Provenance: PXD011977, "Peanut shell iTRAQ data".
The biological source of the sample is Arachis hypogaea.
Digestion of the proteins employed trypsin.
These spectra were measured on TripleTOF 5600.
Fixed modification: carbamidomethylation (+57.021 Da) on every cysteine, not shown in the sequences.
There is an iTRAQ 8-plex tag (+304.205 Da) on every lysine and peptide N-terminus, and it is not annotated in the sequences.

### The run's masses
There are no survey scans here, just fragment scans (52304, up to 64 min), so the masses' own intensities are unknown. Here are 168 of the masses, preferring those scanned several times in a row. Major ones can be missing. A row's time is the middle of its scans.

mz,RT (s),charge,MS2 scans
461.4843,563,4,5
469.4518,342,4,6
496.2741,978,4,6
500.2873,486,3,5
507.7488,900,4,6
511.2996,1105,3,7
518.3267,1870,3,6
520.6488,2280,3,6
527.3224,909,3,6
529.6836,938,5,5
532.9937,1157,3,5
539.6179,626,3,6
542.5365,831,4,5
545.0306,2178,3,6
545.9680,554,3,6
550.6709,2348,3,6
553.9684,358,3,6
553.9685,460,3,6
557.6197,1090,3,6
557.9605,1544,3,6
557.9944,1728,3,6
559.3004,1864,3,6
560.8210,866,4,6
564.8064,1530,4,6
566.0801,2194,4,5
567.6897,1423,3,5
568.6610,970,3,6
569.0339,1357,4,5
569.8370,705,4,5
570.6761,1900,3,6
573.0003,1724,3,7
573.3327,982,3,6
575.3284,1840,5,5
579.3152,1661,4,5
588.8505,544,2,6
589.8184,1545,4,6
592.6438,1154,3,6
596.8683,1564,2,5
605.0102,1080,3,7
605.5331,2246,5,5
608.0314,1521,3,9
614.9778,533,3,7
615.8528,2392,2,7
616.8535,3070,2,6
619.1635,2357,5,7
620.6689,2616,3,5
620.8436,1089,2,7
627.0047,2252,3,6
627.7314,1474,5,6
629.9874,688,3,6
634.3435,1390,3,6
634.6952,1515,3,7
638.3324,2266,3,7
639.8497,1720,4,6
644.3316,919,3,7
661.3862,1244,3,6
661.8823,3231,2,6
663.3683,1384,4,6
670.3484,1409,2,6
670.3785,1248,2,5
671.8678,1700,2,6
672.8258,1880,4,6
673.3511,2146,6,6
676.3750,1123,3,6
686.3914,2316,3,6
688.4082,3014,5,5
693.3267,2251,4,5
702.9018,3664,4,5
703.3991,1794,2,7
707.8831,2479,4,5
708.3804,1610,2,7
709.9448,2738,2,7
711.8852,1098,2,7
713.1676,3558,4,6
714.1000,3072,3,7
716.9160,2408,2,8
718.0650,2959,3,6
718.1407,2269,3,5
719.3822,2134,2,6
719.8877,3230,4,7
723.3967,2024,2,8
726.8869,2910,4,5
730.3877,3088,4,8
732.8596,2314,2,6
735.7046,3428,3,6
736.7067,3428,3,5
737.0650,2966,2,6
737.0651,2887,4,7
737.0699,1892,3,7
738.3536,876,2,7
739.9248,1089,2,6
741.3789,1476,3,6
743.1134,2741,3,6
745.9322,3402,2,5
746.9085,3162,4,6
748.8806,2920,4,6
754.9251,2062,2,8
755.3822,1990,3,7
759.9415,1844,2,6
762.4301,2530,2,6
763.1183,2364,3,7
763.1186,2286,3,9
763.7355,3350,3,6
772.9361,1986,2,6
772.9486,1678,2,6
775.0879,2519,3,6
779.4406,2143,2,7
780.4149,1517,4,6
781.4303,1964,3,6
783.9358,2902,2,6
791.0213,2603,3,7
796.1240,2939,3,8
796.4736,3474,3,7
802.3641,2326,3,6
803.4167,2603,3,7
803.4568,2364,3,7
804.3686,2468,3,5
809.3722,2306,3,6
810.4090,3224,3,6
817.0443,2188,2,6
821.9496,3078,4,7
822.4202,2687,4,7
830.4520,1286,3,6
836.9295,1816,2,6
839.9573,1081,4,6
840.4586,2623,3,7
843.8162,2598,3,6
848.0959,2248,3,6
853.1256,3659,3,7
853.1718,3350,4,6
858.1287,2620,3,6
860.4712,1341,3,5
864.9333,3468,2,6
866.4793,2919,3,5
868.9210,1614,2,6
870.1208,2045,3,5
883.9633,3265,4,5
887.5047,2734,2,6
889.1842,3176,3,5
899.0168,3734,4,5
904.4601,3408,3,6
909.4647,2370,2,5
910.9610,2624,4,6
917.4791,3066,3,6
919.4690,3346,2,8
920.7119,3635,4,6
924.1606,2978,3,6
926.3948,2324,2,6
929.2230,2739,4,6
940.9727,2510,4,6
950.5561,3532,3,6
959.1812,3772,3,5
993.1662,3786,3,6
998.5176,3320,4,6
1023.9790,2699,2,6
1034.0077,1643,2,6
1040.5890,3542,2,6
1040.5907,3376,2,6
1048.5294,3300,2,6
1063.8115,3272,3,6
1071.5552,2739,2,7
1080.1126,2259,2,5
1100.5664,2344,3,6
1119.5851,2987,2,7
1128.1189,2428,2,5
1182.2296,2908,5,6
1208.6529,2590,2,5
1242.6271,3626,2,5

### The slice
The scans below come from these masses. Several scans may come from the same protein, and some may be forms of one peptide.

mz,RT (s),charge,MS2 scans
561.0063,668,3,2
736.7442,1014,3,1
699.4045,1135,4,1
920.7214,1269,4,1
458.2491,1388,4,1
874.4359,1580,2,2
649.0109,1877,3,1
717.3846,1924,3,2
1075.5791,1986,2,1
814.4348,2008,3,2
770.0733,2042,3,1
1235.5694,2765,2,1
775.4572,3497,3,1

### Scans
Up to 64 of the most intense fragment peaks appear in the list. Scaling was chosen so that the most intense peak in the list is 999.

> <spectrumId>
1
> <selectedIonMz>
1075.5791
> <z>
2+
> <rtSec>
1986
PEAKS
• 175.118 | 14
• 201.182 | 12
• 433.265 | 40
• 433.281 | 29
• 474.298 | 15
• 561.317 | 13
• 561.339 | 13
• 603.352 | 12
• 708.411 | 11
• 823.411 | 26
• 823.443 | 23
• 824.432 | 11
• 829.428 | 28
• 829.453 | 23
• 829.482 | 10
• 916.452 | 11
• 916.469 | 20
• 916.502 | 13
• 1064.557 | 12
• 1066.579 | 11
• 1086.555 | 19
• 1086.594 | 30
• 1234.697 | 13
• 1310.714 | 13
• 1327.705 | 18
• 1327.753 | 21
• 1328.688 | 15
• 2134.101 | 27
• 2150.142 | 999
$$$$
Leading candidate: QQFDQIGLSPEEVISR
Conf.: probable
Explained peaks: 175.12 is y1, 474.30 is y4, 603.35 is y5, 829.45 is y7, 916.47 is y8, 1086.59 is y10, 1327.71 is y12, 433.27 is b1, 561.34 is b2, 708.41 is b3, 823.41 is b4, 1064.56 is b6, 1234.70 is b8, 1310.71 is y12-NH3, 1066.58 is prec-H2O++, 2150.14 is prec

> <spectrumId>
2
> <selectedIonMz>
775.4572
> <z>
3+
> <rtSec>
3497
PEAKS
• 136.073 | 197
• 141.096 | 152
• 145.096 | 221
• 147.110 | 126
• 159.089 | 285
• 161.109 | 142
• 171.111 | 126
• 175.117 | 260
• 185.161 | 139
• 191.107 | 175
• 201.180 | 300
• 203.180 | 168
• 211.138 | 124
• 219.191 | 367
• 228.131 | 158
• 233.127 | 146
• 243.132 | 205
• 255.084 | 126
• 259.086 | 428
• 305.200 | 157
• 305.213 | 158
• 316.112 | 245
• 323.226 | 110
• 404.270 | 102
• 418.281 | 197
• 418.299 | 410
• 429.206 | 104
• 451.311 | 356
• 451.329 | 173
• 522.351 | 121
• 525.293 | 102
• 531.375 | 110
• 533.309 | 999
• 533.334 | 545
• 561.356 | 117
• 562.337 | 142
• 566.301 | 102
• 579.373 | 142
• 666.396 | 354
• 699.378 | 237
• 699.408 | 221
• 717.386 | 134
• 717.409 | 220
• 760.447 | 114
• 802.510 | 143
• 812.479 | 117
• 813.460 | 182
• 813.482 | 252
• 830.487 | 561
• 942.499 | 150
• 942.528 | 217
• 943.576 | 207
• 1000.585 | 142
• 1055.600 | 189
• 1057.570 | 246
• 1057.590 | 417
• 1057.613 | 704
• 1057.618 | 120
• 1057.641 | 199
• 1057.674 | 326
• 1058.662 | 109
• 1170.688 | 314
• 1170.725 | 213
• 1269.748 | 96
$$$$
Leading candidate: IDPSILGGLVLEFSQK
Conf.: secure
Explained peaks: 451.31 is y1, 579.37 is y2, 666.40 is y3, 813.48 is y4, 942.53 is y5, 1055.60 is y6, 418.30 is b1, 533.33 is b2, 717.41 is b4, 830.49 is b5, 943.58 is b6, 1000.59 is b7, 1057.62 is b8, 1170.69 is b9, 1269.75 is b10, 699.41 is b4-H2O, 812.48 is b5-H2O, 305.21 is cleaved tag

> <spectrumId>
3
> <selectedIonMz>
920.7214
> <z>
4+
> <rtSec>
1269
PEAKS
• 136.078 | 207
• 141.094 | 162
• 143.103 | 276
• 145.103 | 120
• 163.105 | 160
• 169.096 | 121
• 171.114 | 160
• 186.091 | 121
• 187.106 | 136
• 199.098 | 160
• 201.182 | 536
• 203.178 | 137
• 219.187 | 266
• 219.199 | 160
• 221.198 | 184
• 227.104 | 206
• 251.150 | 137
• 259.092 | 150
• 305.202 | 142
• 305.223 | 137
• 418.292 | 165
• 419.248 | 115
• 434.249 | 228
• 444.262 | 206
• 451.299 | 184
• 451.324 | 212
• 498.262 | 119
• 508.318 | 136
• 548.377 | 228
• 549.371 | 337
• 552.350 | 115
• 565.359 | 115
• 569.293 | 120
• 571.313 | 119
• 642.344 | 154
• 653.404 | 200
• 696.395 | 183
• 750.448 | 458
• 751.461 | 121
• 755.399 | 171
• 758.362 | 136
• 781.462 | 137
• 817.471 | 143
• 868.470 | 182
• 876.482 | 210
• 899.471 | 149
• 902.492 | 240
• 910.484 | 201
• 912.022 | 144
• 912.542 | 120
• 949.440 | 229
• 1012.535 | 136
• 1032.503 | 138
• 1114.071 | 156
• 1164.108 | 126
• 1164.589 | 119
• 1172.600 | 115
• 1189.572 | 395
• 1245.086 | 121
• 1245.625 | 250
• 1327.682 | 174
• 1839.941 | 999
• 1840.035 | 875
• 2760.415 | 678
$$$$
Leading candidate: EHANQQVTDGMLLHANYVYPENTPTTK
Conf.: probable
Explained peaks: 451.32 is y1, 552.35 is y2, 653.40 is y3, 750.45 is y4, 434.25 is b1, 571.31 is b2, 642.34 is b3, 758.36 is b11++, 1032.50 is b16++, 1245.09 is b19++, 136.08 is Imm-Y

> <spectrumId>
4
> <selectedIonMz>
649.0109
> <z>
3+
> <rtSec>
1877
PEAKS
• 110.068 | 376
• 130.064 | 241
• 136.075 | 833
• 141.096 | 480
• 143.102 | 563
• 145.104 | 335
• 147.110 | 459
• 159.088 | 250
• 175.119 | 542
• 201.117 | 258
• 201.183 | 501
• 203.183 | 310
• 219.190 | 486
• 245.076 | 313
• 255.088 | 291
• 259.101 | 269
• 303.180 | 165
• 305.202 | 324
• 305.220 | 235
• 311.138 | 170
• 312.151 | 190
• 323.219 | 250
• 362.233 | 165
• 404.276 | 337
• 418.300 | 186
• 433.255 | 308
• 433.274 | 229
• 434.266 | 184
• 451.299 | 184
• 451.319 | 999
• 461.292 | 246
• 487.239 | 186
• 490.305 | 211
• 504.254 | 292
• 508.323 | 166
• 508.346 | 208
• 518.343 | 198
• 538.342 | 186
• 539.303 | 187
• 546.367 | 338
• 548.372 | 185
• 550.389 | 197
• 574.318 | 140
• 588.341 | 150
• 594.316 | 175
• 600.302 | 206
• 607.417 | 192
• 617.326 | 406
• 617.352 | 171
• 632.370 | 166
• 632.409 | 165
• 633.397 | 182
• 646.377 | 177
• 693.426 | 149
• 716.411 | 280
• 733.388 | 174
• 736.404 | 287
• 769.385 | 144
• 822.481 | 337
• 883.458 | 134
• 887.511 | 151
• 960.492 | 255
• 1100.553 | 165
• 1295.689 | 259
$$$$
Leading candidate: QLFEYDEVLNSQR
Conf.: probable
Explained peaks: 175.12 is y1, 303.18 is y2, 504.25 is y4, 617.33 is y5, 716.41 is y6, 960.49 is y8, 433.27 is b1, 693.43 is b3, 822.48 is b4, 1100.55 is b6, 600.30 is y5-NH3, 136.08 is Imm-Y

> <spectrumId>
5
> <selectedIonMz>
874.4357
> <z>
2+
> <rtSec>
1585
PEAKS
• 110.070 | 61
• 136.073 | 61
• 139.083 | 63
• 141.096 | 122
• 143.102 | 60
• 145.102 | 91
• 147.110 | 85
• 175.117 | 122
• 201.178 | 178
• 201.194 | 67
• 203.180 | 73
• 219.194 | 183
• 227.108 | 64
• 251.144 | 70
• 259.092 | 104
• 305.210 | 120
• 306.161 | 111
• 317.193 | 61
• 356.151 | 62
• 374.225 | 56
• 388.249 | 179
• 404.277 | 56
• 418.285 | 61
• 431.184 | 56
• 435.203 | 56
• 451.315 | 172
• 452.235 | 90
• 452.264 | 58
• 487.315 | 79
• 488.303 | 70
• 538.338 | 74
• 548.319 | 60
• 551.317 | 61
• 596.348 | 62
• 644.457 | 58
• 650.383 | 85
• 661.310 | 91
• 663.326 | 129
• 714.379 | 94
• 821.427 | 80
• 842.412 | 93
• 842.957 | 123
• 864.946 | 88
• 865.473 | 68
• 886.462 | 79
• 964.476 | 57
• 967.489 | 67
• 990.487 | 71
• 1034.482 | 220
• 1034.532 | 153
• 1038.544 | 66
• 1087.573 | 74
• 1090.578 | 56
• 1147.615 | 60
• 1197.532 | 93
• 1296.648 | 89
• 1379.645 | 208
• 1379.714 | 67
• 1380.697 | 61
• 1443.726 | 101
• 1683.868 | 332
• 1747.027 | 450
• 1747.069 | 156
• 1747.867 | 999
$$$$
Leading candidate: M(+15.99)VYPYLPEEMR
Conf.: probable
Explained peaks: 175.12 is y1, 306.16 is y2, 435.20 is y3, 661.31 is y5, 1034.48 is y8, 1296.65 is y10, 551.32 is b2, 714.38 is b3, 1087.57 is b6, 487.32 is b2-CH4SO, 650.38 is b3-CH4SO, 1747.87 is prec, 305.21 is cleaved tag

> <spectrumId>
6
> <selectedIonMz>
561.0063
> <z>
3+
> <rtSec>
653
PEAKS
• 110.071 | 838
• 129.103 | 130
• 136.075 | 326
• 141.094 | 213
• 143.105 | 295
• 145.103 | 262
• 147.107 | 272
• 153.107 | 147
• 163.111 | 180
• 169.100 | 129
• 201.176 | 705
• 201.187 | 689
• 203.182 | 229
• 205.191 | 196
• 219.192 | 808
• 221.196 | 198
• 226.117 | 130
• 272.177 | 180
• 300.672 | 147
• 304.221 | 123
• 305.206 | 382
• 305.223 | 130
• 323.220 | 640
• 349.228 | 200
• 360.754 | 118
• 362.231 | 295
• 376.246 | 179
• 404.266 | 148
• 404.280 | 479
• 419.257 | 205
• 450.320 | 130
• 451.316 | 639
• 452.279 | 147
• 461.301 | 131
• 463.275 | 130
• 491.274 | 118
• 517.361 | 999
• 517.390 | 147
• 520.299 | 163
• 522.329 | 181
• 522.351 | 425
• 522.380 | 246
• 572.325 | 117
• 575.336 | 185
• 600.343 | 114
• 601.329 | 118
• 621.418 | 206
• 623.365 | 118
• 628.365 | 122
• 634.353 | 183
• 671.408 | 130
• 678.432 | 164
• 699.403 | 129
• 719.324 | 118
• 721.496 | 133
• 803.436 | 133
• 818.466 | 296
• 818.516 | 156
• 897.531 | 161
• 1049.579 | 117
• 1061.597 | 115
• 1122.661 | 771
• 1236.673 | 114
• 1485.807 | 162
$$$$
Leading candidate: VIPAGSSSGVAK
Conf.: secure
Explained peaks: 451.32 is y1, 522.35 is y2, 621.42 is y3, 678.43 is y4, 404.28 is b1, 517.36 is b2, 1049.58 is y9-H2O

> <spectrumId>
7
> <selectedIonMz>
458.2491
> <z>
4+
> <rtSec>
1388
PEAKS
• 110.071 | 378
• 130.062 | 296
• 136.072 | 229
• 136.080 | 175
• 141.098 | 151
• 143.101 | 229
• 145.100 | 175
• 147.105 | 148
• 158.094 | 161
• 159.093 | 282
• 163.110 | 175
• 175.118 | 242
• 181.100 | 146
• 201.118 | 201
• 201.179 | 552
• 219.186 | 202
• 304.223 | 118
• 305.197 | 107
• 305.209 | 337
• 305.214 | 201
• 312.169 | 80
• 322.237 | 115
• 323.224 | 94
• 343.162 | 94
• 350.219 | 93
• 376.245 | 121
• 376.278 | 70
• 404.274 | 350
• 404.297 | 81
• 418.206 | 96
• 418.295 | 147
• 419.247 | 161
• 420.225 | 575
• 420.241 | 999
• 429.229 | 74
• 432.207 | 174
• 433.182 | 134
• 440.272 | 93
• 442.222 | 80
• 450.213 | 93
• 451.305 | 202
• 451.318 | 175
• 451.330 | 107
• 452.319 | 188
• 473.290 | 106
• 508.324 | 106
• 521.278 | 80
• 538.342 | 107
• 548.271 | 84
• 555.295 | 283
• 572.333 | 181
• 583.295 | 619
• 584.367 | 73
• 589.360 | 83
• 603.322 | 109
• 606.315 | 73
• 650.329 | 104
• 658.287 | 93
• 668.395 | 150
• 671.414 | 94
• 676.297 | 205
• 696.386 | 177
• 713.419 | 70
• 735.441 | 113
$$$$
Leading candidate: unassigned

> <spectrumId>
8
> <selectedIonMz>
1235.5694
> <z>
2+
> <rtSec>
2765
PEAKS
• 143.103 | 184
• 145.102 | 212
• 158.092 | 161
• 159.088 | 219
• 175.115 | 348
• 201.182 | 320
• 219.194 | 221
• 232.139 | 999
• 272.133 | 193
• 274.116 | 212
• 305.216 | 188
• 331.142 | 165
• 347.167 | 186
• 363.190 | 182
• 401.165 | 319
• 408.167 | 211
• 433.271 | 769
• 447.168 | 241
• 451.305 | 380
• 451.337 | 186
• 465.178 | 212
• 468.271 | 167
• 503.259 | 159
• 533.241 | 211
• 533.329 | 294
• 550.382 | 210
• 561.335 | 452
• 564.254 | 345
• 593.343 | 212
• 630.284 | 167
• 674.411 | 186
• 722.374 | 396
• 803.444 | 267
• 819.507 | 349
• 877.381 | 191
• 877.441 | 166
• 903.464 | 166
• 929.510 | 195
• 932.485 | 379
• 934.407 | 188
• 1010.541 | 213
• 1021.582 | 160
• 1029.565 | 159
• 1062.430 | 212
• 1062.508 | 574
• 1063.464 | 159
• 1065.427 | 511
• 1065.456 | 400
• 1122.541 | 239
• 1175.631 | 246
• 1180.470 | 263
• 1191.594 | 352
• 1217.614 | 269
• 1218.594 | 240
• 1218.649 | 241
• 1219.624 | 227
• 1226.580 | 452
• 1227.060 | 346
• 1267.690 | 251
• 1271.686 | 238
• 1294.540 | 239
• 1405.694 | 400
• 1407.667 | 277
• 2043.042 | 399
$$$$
Leading candidate: QQLEEMLNDMGGGTEWDGR
Conf.: secure
Explained peaks: 232.14 is y2, 347.17 is y3, 533.24 is y4, 877.38 is y8, 934.41 is y9, 1065.46 is y10, 1180.47 is y11, 433.27 is b1, 561.34 is b2, 674.41 is b3, 803.44 is b4, 932.49 is b5, 1405.69 is b9, 158.09 is y1-NH3, 533.33 is a2, 1226.58 is prec-H2O++, 1227.06 is prec-NH3++

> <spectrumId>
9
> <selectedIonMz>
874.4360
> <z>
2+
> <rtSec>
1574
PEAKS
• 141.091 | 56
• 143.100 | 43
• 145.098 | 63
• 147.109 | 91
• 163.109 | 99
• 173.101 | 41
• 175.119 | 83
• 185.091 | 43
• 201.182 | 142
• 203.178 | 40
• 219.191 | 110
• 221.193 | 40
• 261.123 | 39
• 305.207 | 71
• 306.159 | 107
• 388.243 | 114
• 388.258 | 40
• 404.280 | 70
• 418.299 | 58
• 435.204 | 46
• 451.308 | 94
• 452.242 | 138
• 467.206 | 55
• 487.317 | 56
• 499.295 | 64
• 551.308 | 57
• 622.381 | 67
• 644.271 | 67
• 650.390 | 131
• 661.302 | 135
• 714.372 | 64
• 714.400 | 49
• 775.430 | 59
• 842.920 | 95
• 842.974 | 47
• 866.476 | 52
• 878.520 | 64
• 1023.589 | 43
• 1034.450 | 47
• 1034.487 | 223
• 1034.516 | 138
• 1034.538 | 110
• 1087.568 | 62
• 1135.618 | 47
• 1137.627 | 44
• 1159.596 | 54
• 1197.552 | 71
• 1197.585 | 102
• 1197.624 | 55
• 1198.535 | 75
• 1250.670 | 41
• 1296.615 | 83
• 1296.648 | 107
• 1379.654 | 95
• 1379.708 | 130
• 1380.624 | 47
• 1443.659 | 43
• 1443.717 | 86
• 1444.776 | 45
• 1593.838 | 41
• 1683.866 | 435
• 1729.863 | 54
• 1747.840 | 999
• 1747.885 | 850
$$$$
The same precursor as scan 5 and at about the same time. Recurring here: scan 5's b2, b3, b6, y1, y2, y3, y5 and y8.
Leading candidate: M(+15.99)VYPYLPEEMR
Conf.: secure
Explained peaks: 175.12 is y1, 306.16 is y2, 435.20 is y3, 661.30 is y5, 1034.49 is y8, 1197.55 is y9, 1296.62 is y10, 452.24 is b1, 551.31 is b2, 714.37 is b3, 1087.57 is b6, 644.27 is y5-NH3, 487.32 is b2-CH4SO, 305.21 is cleaved tag

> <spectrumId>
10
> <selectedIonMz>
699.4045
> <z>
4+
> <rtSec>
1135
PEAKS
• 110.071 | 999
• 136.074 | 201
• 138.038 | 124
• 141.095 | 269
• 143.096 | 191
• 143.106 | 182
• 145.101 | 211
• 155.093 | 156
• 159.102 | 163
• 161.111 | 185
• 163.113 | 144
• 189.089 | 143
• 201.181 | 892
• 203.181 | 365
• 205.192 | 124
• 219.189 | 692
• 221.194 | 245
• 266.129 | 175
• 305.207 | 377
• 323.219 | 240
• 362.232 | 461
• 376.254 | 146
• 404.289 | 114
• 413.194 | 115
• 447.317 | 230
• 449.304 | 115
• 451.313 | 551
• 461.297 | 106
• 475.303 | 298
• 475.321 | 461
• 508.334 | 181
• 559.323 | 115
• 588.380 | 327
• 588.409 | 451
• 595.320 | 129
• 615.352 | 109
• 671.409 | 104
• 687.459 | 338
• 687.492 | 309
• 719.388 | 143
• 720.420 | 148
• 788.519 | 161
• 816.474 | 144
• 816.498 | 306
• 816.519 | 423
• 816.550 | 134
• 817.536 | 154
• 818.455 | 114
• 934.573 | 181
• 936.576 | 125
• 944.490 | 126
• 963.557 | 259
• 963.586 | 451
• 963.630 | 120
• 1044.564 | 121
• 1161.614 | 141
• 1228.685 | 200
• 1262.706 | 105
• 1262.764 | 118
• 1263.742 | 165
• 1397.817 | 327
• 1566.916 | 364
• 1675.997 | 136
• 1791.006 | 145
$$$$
Leading candidate: GLLVEFHQPQTEEVKK
Conf.: secure
Explained peaks: 451.31 is y1, 671.41 is y6++, 1566.92 is y8, 362.23 is b1, 475.32 is b2, 588.41 is b3, 687.46 is b4, 816.52 is b5, 963.59 is b6, 1228.69 is b8, 447.32 is a2, 413.19 is internal-FHQ, 110.07 is Imm-H

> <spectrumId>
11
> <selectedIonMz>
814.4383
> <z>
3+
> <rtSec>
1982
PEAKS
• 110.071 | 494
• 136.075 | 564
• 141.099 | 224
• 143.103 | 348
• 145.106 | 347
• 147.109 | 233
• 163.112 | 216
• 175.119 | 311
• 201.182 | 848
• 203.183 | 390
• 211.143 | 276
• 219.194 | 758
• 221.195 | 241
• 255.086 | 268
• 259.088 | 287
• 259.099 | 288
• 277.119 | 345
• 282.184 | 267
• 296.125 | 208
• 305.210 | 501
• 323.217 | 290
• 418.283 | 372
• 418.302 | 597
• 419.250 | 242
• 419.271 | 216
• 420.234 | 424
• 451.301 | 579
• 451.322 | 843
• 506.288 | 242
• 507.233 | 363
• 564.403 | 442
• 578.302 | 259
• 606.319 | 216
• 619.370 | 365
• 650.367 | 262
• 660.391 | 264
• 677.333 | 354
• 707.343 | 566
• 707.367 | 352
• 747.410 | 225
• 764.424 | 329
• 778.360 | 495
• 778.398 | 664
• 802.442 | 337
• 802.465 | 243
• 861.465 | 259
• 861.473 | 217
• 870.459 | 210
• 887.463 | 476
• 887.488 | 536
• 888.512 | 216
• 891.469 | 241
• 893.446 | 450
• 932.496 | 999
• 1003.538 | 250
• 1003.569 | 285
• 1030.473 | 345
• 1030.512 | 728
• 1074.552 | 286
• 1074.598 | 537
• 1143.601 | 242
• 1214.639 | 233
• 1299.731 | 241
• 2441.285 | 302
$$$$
Leading candidate: NSLQNAAAFEEAAQQLK
Conf.: secure
Explained peaks: 451.32 is y1, 564.40 is y2, 419.25 is b1, 506.29 is b2, 619.37 is b3, 861.47 is b5, 932.50 is b6, 1003.54 is b7, 1074.60 is b8, 305.21 is cleaved tag

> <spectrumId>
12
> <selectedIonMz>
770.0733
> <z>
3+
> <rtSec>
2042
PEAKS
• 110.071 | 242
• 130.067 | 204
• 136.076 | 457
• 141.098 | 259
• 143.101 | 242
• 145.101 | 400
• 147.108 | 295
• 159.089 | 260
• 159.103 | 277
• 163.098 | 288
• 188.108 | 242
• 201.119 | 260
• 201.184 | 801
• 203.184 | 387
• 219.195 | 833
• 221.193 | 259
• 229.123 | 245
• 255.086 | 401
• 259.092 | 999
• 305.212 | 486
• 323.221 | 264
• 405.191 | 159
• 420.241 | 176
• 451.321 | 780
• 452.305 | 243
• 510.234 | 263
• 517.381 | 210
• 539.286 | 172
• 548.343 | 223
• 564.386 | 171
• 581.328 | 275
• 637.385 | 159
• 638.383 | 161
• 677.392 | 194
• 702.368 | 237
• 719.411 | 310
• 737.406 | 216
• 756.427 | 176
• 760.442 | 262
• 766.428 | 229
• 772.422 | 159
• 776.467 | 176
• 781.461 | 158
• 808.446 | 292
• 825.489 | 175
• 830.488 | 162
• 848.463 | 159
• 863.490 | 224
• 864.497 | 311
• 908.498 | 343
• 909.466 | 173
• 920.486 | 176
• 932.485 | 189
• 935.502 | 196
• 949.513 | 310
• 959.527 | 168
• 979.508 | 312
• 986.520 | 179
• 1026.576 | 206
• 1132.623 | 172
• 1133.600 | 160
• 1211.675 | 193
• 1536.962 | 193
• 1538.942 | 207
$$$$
Leading candidate: EFINTAM(+15.99)SIDPEWK at M+3
Conf.: uncertain
Explained peaks: 451.32 is y1, 637.39 is y2, 766.43 is y3, 863.49 is y4, 581.33 is b2, 808.45 is b4, 305.21 is cleaved tag, 638.38 is y2 iso1, 864.50 is y4 iso1

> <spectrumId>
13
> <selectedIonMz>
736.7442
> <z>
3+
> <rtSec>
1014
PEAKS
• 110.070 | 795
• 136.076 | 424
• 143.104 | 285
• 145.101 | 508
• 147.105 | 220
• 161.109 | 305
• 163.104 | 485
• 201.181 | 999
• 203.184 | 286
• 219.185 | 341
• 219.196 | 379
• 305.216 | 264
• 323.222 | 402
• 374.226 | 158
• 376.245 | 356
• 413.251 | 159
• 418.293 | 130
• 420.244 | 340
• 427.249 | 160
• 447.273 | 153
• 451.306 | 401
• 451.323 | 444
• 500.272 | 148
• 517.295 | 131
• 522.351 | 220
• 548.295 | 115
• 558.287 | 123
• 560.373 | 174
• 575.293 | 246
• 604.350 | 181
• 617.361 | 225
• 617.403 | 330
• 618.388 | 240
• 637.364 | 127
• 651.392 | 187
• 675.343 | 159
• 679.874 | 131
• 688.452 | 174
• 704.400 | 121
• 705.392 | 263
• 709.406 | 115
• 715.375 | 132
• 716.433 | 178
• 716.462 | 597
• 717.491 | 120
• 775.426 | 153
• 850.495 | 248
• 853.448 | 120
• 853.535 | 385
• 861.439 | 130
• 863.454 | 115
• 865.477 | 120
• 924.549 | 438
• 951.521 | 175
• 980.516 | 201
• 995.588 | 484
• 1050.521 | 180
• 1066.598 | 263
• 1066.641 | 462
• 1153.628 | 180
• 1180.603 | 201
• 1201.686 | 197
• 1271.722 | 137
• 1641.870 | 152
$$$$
Leading candidate: AALGVHAAAYEAAADAK
Conf.: secure
Explained peaks: 451.32 is y1, 522.35 is y2, 850.50 is y6, 376.25 is b1, 560.37 is b3, 617.40 is b4, 716.46 is b5, 853.54 is b6, 924.55 is b7, 995.59 is b8, 1066.64 is b9, 679.87 is b11++, 110.07 is Imm-H, 136.08 is Imm-Y, 305.22 is cleaved tag

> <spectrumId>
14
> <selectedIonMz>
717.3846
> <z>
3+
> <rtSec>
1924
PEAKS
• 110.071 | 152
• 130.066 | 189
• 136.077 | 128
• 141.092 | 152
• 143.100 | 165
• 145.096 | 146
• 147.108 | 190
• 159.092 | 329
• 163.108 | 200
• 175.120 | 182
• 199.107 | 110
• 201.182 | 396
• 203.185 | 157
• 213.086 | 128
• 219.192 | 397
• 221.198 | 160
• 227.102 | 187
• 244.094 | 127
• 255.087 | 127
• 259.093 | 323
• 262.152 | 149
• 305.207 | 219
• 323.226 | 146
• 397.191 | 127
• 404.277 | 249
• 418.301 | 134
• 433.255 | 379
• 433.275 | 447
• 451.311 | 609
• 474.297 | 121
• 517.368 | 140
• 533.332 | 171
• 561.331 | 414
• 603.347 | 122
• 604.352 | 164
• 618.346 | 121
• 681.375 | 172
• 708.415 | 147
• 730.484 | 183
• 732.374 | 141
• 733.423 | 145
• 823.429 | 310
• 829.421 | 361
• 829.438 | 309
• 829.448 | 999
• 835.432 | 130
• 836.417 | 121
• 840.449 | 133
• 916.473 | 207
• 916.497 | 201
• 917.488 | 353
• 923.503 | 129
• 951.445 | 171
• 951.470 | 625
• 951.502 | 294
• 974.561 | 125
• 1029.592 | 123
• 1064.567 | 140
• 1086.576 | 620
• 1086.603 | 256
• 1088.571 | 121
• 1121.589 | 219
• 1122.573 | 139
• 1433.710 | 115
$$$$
The same neutral mass as scan 1, in a different charge state. The peaks in common include that scan's b4, b6, y1, y4, y5, y7, y8 and y10.
Leading candidate: QQFDQIGLSPEEVISR
Conf.: probable
Explained peaks: 175.12 is y1, 262.15 is y2, 474.30 is y4, 603.35 is y5, 829.44 is y7, 916.47 is y8, 1086.58 is y10, 433.28 is b1, 561.33 is b2, 823.43 is b4, 951.47 is b5, 1064.57 is b6, 1121.59 is b7, 533.33 is a2

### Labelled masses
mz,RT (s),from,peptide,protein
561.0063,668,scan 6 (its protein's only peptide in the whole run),VIPAGSSSGVAK,Small ribosomal subunit protein uS17 (A0A445DTK9) (rests on one peptide)
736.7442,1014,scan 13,AALGVHAAAYEAAADAK,Asparagine synthetase [glutamine-hydrolyzing] (A0A445B8Z8)
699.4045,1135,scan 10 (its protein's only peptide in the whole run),GLLVEFHQPQTEEVKK,Thioredoxin reductase (A0A445CLN0) (rests on one peptide)
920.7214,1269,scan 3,EHANQQVTDGMLLHANYVYPENTPTTK,Asparagine synthetase [glutamine-hydrolyzing] (A0A445B8Z8)
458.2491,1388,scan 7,unlabelled,-
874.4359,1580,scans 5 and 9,M(+15.99)VYPYLPEEMR,"Protein TIC 40, chloroplastic (A0A445EVK2)"
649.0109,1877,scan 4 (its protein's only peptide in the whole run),QLFEYDEVLNSQR,Protein translocase subunit SecA (A0A445BLN6) (rests on one peptide)
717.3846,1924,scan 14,QQFDQIGLSPEEVISR,"Protein TIC 40, chloroplastic (A0A445EVK2)"
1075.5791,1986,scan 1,QQFDQIGLSPEEVISR,"Protein TIC 40, chloroplastic (A0A445EVK2)"
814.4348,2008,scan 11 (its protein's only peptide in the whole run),NSLQNAAAFEEAAQQLK,HRDC domain-containing protein (A0A445B1N3) (rests on one peptide)
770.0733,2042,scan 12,EFINTAM(+15.99)SIDPEWK at M+3 (uncertain),"Asparagine synthetase [glutamine-hydrolyzing] (A0A445B8Z8), if the peptide is right"
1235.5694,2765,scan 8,QQLEEMLNDMGGGTEWDGR,"Protein TIC 40, chloroplastic (A0A445EVK2)"
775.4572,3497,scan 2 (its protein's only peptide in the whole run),IDPSILGGLVLEFSQK,ATP synthase subunit O (A0A444Y1J4) (rests on one peptide)

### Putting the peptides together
- Scans 1, 5, 8, 9 and 14: 3 peptides of Protein TIC 40, chloroplastic (Ahy_A01g004188, A0A445EVK2). These scans cover residues 204-214, 230-248 and 265-280 of its 340 residues.
- Scans 3 and 13: 2 peptides of Asparagine synthetase [glutamine-hydrolyzing] (Ahy_A10g050281, A0A445B8Z8). These scans cover residues 467-493 and 545-561 of its 563 residues. Scan 12 may belong here too.